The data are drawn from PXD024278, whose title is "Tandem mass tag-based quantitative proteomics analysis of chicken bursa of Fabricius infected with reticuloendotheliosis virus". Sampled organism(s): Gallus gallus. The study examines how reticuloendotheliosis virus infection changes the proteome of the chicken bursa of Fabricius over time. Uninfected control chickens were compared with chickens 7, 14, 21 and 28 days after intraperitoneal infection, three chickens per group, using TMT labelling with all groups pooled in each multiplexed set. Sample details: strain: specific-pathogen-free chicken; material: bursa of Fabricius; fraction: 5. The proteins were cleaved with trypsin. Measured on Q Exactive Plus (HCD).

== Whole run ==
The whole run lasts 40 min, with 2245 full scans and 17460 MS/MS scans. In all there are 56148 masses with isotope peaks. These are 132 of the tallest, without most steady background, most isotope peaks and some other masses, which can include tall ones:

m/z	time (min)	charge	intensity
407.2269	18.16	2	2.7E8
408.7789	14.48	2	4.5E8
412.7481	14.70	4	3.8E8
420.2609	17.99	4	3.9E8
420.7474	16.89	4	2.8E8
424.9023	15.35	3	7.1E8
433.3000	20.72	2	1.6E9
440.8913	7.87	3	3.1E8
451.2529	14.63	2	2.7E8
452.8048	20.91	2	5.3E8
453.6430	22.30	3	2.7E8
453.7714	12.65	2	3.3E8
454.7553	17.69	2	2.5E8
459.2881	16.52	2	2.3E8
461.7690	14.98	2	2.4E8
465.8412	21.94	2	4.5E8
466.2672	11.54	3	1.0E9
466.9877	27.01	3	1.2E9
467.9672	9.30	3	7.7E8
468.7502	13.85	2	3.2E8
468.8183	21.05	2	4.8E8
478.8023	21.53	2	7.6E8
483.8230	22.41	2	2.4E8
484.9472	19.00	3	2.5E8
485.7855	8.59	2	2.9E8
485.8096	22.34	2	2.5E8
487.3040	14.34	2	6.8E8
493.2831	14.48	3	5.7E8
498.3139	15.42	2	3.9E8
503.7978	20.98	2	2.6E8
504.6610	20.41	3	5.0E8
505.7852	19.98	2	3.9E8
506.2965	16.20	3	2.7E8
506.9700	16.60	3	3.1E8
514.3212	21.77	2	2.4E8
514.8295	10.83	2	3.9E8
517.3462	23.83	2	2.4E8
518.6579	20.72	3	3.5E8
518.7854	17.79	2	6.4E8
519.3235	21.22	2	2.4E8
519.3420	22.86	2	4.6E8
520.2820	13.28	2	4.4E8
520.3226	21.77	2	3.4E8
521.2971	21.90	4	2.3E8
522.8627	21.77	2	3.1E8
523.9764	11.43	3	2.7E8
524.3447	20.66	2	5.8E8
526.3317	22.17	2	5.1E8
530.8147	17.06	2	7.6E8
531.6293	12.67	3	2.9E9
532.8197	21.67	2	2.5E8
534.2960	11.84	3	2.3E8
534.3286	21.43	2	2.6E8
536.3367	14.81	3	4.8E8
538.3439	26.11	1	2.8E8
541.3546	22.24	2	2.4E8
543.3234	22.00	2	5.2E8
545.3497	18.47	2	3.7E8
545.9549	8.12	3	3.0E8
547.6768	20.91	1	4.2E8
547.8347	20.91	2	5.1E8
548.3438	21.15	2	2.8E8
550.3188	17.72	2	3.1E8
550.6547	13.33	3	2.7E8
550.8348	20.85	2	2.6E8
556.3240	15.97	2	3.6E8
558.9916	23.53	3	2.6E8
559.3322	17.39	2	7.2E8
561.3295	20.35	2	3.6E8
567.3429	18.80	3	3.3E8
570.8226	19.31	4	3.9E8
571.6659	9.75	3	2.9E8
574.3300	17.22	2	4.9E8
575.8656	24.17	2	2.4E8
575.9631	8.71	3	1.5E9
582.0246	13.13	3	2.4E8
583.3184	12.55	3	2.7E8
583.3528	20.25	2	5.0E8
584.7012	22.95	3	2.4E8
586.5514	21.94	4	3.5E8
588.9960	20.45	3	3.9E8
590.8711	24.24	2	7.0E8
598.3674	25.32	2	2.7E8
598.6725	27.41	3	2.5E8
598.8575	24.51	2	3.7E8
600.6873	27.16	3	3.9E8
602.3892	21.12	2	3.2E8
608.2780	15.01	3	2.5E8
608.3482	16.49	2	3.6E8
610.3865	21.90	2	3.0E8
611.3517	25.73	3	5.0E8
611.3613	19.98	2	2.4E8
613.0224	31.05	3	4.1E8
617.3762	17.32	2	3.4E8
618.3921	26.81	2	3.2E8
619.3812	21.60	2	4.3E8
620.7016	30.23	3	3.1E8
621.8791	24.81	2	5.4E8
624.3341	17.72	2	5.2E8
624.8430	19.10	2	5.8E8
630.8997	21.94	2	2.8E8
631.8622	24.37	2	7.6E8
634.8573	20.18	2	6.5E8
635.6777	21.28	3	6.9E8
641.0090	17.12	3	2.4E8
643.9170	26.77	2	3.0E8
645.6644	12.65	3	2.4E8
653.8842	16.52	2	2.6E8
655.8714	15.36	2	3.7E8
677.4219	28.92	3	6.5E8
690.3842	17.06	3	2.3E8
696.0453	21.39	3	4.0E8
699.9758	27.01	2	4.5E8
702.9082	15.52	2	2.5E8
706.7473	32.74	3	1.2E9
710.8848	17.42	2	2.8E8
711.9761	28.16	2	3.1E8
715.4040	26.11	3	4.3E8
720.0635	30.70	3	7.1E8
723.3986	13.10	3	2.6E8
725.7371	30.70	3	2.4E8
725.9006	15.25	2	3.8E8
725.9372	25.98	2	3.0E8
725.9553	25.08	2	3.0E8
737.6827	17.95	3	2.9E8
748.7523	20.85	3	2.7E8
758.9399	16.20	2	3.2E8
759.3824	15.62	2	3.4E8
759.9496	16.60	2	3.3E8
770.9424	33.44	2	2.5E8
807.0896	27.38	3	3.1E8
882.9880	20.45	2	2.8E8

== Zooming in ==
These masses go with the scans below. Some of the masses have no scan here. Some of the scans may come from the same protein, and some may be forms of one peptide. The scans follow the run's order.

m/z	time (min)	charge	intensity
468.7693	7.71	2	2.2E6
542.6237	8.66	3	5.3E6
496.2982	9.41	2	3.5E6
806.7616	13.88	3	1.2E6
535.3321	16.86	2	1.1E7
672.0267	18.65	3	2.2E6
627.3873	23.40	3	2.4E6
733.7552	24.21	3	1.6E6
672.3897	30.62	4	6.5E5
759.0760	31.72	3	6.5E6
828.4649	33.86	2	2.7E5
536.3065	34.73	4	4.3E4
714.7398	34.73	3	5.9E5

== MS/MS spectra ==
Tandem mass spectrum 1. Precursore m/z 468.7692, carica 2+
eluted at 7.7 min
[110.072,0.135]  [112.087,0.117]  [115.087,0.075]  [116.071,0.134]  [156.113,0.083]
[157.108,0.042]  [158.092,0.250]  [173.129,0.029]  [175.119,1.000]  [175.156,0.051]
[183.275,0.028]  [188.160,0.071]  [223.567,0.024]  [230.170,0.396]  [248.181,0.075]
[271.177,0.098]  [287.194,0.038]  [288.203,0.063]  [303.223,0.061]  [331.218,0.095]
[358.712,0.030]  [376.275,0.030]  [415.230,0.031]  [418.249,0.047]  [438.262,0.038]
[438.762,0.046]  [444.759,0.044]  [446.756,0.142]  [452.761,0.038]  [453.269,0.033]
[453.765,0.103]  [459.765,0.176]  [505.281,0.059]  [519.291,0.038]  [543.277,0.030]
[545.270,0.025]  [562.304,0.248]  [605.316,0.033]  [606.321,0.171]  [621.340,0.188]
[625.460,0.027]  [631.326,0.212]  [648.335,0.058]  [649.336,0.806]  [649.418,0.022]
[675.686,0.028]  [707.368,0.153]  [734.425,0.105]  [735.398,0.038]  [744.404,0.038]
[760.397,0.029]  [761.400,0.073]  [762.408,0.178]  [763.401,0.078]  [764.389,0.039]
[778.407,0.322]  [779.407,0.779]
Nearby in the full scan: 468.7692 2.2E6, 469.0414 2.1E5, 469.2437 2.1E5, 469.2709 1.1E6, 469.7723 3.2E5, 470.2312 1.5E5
Candidates:
1. [TMT6plex]-TSSGSIR 99%
Assignments: 175.119 = y1 +R; 288.203 = y2 +I; 519.291 = y5 +SGS; 606.321 = y6 +S; 331.218 = b1 +[TMT6plex]-T; 418.249 = b2 +S; 505.281 = b3 +S; 562.304 = b4 +G; 649.336 = b5 +S; 157.108 = y1-H2O; 158.092 = y1-NH3; 271.177 = y2-NH3; 415.230 = y4-NH3; 631.326 = b5-H2O; 744.404 = b6-H2O; 303.223 = a1; 621.340 = a5; 459.765 = prec-H2O(2+); 112.087 = immonium R-NH3; 230.170 = whole tag

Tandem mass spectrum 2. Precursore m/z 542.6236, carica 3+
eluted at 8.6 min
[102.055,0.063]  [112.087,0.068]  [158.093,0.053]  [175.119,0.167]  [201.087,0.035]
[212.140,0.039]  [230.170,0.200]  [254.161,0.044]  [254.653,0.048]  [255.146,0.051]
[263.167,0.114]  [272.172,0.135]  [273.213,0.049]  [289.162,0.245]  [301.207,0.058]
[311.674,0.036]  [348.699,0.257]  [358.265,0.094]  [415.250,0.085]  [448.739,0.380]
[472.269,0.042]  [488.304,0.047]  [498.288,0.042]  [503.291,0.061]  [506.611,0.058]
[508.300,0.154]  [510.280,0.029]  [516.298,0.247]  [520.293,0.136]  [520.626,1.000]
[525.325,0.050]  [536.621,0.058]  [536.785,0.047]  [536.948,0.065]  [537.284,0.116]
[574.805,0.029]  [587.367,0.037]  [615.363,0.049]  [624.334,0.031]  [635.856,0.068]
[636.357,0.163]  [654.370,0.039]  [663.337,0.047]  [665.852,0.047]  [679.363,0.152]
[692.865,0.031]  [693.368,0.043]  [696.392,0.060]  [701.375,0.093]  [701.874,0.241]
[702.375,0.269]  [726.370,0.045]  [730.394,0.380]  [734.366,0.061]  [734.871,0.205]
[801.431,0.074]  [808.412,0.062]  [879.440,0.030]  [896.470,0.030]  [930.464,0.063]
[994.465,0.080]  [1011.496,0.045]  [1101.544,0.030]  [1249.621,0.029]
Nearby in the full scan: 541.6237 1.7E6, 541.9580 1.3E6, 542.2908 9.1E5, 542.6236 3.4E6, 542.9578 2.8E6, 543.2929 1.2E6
Candidates:
1. [TMT6plex]-ANTVDAEGNPRPR 99%
Assignments: 175.119 = y1 +R; 272.172 = y2 +P; 525.325 = y4 +PR; 263.167 = y4(2+); 696.392 = y6 +GN; 348.699 = y6(2+); 896.470 = y8 +AE; 448.739 = y8(2+); 1011.496 = y9 +D; 663.337 = y12(2+) +NTV; 301.207 = b1 +[TMT6plex]-A; 415.250 = b2 +N; 516.298 = b3 +T; 615.363 = b4 +V; 730.394 = b5 +D; 801.431 = b6 +A; 1101.544 = b9 +EGN; 726.370 = b12(2+) +PRP; 158.093 = y1-NH3; 254.161 = y2-H2O; 255.146 = y2-NH3; 508.300 = y4-NH3; 254.653 = y4-NH3(2+); 311.674 = y5-NH3(2+); 679.363 = y6-NH3; 808.412 = y7-NH3; 879.440 = y8-NH3; 994.465 = y9-NH3; 498.288 = b3-H2O; 273.213 = a1; 488.304 = a3; 536.621 = prec-H2O(3+); 536.948 = prec-NH3(3+); 201.087 = internal AE; 102.055 = immonium E; 112.087 = immonium R-NH3; 230.170 = whole tag; 537.284 = prec-NH3(3+) M+1

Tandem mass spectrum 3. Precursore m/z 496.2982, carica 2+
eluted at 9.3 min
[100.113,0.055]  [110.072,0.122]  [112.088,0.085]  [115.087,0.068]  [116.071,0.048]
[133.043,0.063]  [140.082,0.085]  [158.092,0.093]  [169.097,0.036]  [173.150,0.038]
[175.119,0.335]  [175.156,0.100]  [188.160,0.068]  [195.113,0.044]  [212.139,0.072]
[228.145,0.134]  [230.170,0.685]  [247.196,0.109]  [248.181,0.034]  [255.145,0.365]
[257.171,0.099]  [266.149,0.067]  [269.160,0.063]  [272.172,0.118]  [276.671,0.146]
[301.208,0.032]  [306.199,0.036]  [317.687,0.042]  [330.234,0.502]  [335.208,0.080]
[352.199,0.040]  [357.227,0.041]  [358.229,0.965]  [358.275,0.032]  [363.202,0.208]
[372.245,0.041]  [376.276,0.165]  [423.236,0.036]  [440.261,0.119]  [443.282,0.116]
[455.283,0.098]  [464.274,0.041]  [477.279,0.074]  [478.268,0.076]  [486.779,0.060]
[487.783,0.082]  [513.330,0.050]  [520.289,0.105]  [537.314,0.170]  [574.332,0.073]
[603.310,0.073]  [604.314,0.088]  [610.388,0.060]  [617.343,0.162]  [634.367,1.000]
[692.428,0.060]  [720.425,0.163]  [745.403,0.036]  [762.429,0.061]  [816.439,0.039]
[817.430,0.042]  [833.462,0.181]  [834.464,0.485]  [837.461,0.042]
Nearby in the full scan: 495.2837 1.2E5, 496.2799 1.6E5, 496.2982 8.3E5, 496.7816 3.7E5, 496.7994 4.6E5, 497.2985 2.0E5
Candidates:
1. [TMT6plex]-QPPPAPR 90%
Assignments: 175.119 = y1 +R; 272.172 = y2 +P; 440.261 = y4 +PA; 537.314 = y5 +P; 269.160 = y5(2+); 634.367 = y6 +P; 317.687 = y6(2+); 358.229 = b1 +[TMT6plex]-Q; 455.283 = b2 +P; 720.425 = b5 +PPA; 158.092 = y1-NH3; 255.145 = y2-NH3; 423.236 = y4-NH3; 520.289 = y5-NH3; 617.343 = y6-NH3; 330.234 = a1; 692.428 = a5; 487.783 = prec-NH3(2+); 169.097 = internal PA; 195.113 = internal PP; 266.149 = internal PPA; 363.202 = internal PPPA; 112.088 = immonium R-NH3; 230.170 = whole tag

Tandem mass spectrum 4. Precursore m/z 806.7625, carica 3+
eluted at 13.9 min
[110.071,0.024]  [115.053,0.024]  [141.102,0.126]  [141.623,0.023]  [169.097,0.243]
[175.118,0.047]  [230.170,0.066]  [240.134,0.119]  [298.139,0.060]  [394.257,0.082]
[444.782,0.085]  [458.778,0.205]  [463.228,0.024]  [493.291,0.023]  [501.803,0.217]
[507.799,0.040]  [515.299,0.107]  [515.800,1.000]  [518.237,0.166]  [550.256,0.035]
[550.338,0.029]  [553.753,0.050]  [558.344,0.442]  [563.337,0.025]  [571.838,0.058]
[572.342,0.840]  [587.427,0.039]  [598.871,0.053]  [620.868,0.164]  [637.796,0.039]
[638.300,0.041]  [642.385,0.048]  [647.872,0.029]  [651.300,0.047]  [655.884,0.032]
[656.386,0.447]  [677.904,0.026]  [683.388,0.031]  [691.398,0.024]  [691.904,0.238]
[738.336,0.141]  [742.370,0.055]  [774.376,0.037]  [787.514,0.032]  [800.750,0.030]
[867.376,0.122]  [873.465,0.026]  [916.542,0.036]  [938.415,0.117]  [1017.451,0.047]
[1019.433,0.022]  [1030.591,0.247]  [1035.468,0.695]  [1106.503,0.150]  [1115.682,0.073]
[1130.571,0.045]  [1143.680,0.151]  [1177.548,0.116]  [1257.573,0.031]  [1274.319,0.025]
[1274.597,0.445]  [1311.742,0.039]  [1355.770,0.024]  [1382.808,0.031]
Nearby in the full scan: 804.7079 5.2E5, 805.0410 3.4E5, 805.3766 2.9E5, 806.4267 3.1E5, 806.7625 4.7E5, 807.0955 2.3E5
Candidates:
1. [TMT6plex]-K[TMT6plex]AEENLPAAPAESTSSNSR via the M+1 peak 99%
Assignments: 175.118 = y1 +R; 463.228 = y4 +SNS; 550.256 = y5 +S; 651.300 = y6 +T; 738.336 = y7 +S; 867.376 = y8 +E; 938.415 = y9 +A; 1035.468 = y10 +P; 518.237 = y10(2+); 1106.503 = y11 +A; 553.753 = y11(2+); 1177.548 = y12 +A; 1274.597 = y13 +P; 637.796 = y13(2+); 587.427 = b1 +[TMT6plex]-K[TMT6plex]; 787.514 = b3 +AE; 394.257 = b3(2+); 916.542 = b4 +E; 458.778 = b4(2+); 1030.591 = b5 +N; 515.800 = b5(2+); 1143.680 = b6 +L; 572.342 = b6(2+); 620.868 = b7(2+) +P; 656.386 = b8(2+) +A; 1382.808 = b9 +A; 691.904 = b9(2+); 1017.451 = y10-H2O; 1257.573 = y13-NH3; 563.337 = b6-H2O(2+); 647.872 = b8-NH3(2+); 683.388 = b9-NH3(2+); 1115.682 = a6; 800.750 = prec-NH3(3+); 141.102 = internal PA-CO; 169.097 = internal PA; 240.134 = internal PAA; 298.139 = internal PAE; 230.170 = whole tag; 638.300 = y13(2+) M+1

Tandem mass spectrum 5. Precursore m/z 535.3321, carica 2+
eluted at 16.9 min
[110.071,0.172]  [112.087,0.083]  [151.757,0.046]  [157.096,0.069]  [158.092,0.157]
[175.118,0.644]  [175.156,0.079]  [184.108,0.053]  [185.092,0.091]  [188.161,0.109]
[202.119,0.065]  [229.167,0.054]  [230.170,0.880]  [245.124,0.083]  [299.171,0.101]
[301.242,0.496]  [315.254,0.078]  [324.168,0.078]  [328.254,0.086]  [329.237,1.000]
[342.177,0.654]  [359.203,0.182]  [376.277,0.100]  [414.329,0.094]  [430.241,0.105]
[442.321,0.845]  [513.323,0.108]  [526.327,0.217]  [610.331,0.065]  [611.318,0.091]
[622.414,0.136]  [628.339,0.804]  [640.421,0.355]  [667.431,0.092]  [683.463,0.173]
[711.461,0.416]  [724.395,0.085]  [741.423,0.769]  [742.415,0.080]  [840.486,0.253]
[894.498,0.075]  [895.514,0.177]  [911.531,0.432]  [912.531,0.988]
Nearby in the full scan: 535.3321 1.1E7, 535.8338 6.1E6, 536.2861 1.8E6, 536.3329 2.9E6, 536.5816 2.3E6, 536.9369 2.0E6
Candidates:
1. [TMT6plex]-VLPTAPSR 98%
Assignments: 175.118 = y1 +R; 359.203 = y3 +PS; 430.241 = y4 +A; 628.339 = y6 +PT; 741.423 = y7 +L; 329.237 = b1 +[TMT6plex]-V; 442.321 = b2 +L; 640.421 = b4 +PT; 711.461 = b5 +A; 158.092 = y1-NH3; 245.124 = y2-NH3; 342.177 = y3-NH3; 610.331 = y6-H2O; 611.318 = y6-NH3; 724.395 = y7-NH3; 622.414 = b4-H2O; 301.242 = a1; 414.329 = a2; 683.463 = a5; 526.327 = prec-H2O(2+); 157.096 = internal PS-CO; 185.092 = internal PS; 112.087 = immonium R-NH3; 230.170 = whole tag

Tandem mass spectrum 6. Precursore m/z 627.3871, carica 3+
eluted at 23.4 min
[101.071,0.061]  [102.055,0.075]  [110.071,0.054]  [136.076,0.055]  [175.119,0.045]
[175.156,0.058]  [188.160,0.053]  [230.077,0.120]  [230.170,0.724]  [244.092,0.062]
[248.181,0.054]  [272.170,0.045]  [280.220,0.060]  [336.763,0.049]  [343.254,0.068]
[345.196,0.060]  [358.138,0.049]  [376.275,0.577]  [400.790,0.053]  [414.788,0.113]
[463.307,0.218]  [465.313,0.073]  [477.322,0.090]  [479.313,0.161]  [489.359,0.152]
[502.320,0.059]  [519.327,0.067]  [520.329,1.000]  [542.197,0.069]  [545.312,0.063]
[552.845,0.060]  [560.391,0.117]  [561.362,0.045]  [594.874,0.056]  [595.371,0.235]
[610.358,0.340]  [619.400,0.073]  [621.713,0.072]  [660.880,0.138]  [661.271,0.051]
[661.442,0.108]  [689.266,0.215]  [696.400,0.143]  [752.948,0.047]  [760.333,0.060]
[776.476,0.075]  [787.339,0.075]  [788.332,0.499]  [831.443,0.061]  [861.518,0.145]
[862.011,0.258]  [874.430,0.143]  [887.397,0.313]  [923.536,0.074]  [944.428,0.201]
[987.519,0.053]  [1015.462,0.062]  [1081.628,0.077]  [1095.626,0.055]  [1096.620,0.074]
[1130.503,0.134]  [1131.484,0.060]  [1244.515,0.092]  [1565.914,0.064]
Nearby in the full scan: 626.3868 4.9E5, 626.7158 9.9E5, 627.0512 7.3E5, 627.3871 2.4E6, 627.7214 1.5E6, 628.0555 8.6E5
Candidates:
1. [TMT6plex]-K[TMT6plex]LQEFDTALK[TMT6plex] 99%
Assignments: 376.275 = y1 +K[TMT6plex]; 489.359 = y2 +L; 560.391 = y3 +A; 661.442 = y4 +T; 776.476 = y5 +D; 923.536 = y6 +F; 414.788 = b3(2+) +[TMT6plex]-K[TMT6plex]LQ; 479.313 = b4(2+) +E; 552.845 = b5(2+) +F; 610.358 = b6(2+) +D; 660.880 = b7(2+) +T; 696.400 = b8(2+) +A; 752.948 = b9(2+) +L; 621.713 = prec-NH3(3+); 101.071 = immonium Q; 102.055 = immonium E; 230.170 = whole tag

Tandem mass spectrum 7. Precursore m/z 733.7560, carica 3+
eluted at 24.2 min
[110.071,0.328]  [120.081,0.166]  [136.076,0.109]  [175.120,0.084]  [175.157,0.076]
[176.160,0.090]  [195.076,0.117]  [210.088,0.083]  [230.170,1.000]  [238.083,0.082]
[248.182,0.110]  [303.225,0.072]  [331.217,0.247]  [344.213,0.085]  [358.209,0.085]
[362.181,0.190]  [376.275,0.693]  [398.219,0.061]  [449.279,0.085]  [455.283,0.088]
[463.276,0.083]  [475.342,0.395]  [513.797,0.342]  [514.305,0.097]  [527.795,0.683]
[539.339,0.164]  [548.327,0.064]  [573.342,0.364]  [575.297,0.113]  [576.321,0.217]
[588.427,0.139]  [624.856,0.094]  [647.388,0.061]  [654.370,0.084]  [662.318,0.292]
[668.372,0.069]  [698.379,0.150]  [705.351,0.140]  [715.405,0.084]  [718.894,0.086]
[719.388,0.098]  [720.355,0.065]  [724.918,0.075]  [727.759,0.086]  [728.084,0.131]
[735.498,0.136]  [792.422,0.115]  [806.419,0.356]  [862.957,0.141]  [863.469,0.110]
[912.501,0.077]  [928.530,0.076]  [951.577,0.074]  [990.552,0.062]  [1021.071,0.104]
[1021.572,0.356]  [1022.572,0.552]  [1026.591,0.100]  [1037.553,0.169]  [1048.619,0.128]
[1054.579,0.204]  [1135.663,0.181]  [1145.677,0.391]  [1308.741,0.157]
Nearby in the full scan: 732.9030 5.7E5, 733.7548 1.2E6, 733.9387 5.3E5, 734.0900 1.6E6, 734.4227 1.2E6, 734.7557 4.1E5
Candidates:
1. [TMT6plex]-NTNRPLEPPSEFIVK[TMT6plex] 99%
Assignments: 376.275 = y1 +K[TMT6plex]; 475.342 = y2 +V; 588.427 = y3 +I; 735.498 = y4 +F; 951.577 = y6 +SE; 1048.619 = y7 +P; 1145.677 = y8 +P; 573.342 = y8(2+); 928.530 = y14(2+); 344.213 = b1 +[TMT6plex]-N; 715.405 = b4 +TNR; 358.209 = b4(2+); 463.276 = b6(2+) +PL; 1054.579 = b7 +E; 527.795 = b7(2+); 576.321 = b8(2+) +P; 624.856 = b9(2+) +P; 668.372 = b10(2+) +S; 806.419 = b12(2+) +EF; 862.957 = b13(2+) +I; 912.501 = b14(2+) +V; 698.379 = b4-NH3; 398.219 = b5-NH3(2+); 1037.553 = b7-NH3; 1026.591 = a7; 727.759 = prec-H2O(3+); 728.084 = prec-NH3(3+); 120.081 = immonium F; 230.170 = whole tag

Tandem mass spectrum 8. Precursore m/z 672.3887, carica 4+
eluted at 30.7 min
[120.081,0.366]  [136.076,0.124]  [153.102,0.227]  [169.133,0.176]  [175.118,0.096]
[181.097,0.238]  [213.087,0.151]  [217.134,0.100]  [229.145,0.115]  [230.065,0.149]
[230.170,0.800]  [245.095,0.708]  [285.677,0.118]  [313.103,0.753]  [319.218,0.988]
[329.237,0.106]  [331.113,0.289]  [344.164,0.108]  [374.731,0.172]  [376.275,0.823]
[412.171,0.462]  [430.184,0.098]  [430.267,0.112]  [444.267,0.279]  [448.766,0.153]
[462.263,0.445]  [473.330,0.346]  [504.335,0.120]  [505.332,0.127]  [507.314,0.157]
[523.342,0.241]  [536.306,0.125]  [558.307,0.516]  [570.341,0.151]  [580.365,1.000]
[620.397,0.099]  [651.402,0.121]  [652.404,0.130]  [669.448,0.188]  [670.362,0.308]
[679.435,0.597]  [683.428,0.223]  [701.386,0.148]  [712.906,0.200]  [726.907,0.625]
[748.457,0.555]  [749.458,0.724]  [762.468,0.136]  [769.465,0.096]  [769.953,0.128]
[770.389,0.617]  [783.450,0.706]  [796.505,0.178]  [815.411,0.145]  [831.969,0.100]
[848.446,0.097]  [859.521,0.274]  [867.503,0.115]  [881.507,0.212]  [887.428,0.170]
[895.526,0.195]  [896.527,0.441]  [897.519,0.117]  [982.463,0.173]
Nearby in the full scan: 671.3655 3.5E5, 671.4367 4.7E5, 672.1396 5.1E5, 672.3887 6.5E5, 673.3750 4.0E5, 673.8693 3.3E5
Candidates:
1. [TMT6plex]-VDNPDPDK[TMT6plex]LIPVPM[Oxidation]VGFK[TMT6plex] via the M+2 peak 95%
2. [TMT6plex]-VDNPDPDK[TMT6plex]LIPVP[Oxidation]MVGFK[TMT6plex] via the M+2 peak 5%
Assignments, assuming the first: 376.275 = y1 +K[TMT6plex]; 523.342 = y2 +F; 580.365 = y3 +G; 679.435 = y4 +V; 462.263 = y6(2+) +PM[Oxidation]; 329.237 = b1 +[TMT6plex]-V; 444.267 = b2 +D; 558.307 = b3 +N; 770.389 = b5 +PD; 982.463 = b7 +PD; 670.362 = b8(2+) +K[TMT6plex]; 726.907 = b9(2+) +L; 783.450 = b10(2+) +I; 831.969 = b11(2+) +P; 881.507 = b12(2+) +V; 505.332 = y2-H2O; 762.468 = y5-CH4SO; 859.521 = y6-CH4SO; 430.267 = y6-CH4SO(2+); 344.164 = internal VPM[Oxidation]; 570.341 = internal PDK[TMT6plex]; 683.428 = internal PDK[TMT6plex]L; 120.081 = immonium F; 230.170 = whole tag

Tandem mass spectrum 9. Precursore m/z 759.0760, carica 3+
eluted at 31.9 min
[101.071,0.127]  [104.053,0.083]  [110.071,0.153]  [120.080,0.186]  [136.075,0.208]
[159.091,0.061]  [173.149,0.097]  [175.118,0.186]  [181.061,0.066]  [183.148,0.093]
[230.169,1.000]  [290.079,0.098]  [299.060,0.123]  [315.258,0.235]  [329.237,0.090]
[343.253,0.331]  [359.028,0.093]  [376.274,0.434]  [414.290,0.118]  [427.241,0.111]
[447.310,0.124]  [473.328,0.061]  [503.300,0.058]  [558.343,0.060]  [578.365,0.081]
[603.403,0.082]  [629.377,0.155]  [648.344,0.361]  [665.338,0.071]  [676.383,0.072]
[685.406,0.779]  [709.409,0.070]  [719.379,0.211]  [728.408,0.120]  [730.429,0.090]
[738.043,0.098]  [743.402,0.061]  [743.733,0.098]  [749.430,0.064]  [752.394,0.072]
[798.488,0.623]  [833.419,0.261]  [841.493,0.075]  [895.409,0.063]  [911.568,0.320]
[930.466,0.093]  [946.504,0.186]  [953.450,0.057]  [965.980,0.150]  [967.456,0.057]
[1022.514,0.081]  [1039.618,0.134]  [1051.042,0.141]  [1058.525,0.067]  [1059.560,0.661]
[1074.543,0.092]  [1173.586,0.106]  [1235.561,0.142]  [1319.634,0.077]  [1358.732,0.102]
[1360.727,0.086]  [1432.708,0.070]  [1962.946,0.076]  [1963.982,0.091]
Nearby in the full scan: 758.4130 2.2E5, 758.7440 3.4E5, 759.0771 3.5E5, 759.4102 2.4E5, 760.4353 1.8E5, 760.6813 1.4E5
Candidates:
1. [TMT6plex]-VQLDIIQC[Carbamidomethyl]ELNAPTQFR via the M+1 peak 99%
Assignments: 175.118 = y1 +R; 648.344 = y5; 719.379 = y6 +A; 833.419 = y7 +N; 946.504 = y8 +L; 1235.561 = y10 +C[Carbamidomethyl]E; 329.237 = b1 +[TMT6plex]-V; 685.406 = b4 +QLD; 798.488 = b5 +I; 911.568 = b6 +I; 1039.618 = b7 +Q; 1058.525 = y9-NH3; 101.071 = immonium Q; 120.080 = immonium F; 230.169 = whole tag

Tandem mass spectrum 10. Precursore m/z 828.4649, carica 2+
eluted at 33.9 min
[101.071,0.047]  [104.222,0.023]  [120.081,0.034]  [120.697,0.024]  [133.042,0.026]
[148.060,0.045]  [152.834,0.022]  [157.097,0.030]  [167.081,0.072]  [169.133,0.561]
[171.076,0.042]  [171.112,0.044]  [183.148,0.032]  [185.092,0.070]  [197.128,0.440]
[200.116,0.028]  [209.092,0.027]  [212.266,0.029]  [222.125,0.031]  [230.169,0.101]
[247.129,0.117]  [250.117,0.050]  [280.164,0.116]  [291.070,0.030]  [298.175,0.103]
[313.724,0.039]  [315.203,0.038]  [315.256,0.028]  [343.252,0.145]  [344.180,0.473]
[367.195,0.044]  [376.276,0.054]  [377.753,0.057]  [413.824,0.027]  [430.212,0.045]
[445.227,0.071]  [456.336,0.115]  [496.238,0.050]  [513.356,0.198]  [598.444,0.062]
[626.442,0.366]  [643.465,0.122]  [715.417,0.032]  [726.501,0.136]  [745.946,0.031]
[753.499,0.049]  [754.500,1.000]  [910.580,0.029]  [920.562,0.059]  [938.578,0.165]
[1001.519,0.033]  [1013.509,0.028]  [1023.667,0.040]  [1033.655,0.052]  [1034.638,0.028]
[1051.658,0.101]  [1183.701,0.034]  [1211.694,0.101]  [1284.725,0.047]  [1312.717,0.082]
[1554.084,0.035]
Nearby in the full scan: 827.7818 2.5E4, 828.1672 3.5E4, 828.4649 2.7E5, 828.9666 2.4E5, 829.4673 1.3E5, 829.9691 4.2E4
Candidates:
1. [TMT6plex]-LLGLQPSLC[Carbamidomethyl]TPVE 99%
Assignments: 148.060 = y1 +E; 247.129 = y2 +V; 344.180 = y3 +P; 445.227 = y4 +T; 343.252 = b1 +[TMT6plex]-L; 456.336 = b2 +L; 513.356 = b3 +G; 626.442 = b4 +L; 754.500 = b5 +Q; 938.578 = b7 +PS; 1051.658 = b8 +L; 1211.694 = b9 +C[Carbamidomethyl]; 1033.655 = b8-H2O; 1034.638 = b8-NH3; 315.256 = a1; 598.444 = a4; 726.501 = a5; 1023.667 = a8; 1183.701 = a9; 157.097 = internal PS-CO; 167.081 = internal PS-H2O; 169.133 = internal PV-CO; 171.112 = internal LG; 185.092 = internal PS; 197.128 = internal PV; 280.164 = internal PSL-H2O; 298.175 = internal PSL; 101.071 = immonium Q; 133.042 = immonium C(cam); 230.169 = whole tag

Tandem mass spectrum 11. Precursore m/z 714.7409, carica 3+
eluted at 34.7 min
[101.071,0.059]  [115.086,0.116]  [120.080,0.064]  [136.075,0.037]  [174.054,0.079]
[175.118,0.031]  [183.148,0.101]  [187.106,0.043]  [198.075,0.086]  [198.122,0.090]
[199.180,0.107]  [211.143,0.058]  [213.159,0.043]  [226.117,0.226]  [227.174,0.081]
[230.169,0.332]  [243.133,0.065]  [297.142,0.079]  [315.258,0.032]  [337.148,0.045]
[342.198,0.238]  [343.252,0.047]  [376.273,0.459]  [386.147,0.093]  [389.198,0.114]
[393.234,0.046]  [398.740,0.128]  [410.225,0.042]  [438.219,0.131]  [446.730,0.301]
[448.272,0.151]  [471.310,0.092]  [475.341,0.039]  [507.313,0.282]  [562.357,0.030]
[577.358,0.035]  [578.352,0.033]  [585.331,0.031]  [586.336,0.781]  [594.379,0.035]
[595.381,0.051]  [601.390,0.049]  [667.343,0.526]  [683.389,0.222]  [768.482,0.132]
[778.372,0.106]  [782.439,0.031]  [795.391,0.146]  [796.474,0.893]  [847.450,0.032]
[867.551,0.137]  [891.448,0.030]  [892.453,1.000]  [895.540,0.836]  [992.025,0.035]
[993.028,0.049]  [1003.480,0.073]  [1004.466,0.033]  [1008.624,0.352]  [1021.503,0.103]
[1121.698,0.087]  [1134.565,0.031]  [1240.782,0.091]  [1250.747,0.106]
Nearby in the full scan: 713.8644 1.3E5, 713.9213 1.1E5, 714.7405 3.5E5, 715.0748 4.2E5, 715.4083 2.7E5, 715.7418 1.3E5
Candidates:
1. [TMT6plex]-LQDPLVLLEPQC[Carbamidomethyl]MK[TMT6plex] 99%
Assignments: 376.273 = y1 +K[TMT6plex]; 507.313 = y2 +M; 667.343 = y3 +C[Carbamidomethyl]; 892.453 = y5 +PQ; 446.730 = y5(2+); 1021.503 = y6 +E; 343.252 = b1 +[TMT6plex]-L; 471.310 = b2 +Q; 586.336 = b3 +D; 683.389 = b4 +P; 796.474 = b5 +L; 895.540 = b6 +V; 1008.624 = b7 +L; 1121.698 = b8 +L; 1250.747 = b9 +E; 778.372 = y4-NH3; 438.219 = y5-NH3(2+); 1003.480 = y6-H2O; 1004.466 = y6-NH3; 315.258 = a1; 768.482 = a5; 183.148 = internal PL-CO; 198.122 = internal PQ-CO; 199.180 = internal LL-CO; 211.143 = internal PL; 213.159 = internal LV; 226.117 = internal PQ; 227.174 = internal LL; 243.133 = internal LE; 386.147 = internal PQC[Carbamidomethyl]; 101.071 = immonium Q; 230.169 = whole tag

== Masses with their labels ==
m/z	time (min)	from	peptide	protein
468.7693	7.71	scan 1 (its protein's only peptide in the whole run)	[TMT6plex]-TSSGSIR	FAM98A (rests on one peptide)
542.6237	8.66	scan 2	[TMT6plex]-ANTVDAEGNPRPR	HPS5
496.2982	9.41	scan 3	[TMT6plex]-QPPPAPR	YLPM1
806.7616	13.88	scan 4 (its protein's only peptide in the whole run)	[TMT6plex]-K[TMT6plex]AEENLPAAPAESTSSNSR via the M+1 peak	NPAT (rests on one peptide)
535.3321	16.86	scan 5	[TMT6plex]-VLPTAPSR	YLPM1
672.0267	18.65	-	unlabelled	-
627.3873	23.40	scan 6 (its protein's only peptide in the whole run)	[TMT6plex]-K[TMT6plex]LQEFDTALK[TMT6plex]	ZW10 (rests on one peptide)
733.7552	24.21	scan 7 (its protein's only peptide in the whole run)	[TMT6plex]-NTNRPLEPPSEFIVK[TMT6plex]	CDH11 (rests on one peptide)
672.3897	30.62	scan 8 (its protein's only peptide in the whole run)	[TMT6plex]-VDNPDPDK[TMT6plex]LIPVPM[Oxidation]VGFK[TMT6plex] via the M+2 peak (site uncertain)	NUP54 (rests on one peptide)
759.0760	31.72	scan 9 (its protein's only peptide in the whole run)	[TMT6plex]-VQLDIIQC[Carbamidomethyl]ELNAPTQFR via the M+1 peak	NUP54 (rests on one peptide)
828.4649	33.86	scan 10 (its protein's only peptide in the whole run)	[TMT6plex]-LLGLQPSLC[Carbamidomethyl]TPVE	DHRS13 (rests on one peptide)
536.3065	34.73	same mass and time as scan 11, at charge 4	[TMT6plex]-LQDPLVLLEPQC[Carbamidomethyl]MK[TMT6plex]	HPS5
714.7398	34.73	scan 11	[TMT6plex]-LQDPLVLLEPQC[Carbamidomethyl]MK[TMT6plex]	HPS5

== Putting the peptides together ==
- Scans 2 and 11: 2 peptides of Hermansky-Pudlak syndrome 5 protein homolog (HPS5, A0A8V1A1Q1). These scans cover residues 618-631 and 939-951 of its 1138 residues.
- Scans 3 and 5: 2 peptides of YLP motif-containing protein 1 (YLPM1, A0A8V0XWJ5). These scans cover residues 1795-1802 and 1863-1869 of its 2208 residues.
- Scans 8 and 9: 2 peptides of 54 kDa nucleoporin (NUP54, F1NZ34). These scans cover residues 364-381 and 462-478 of its 557 residues.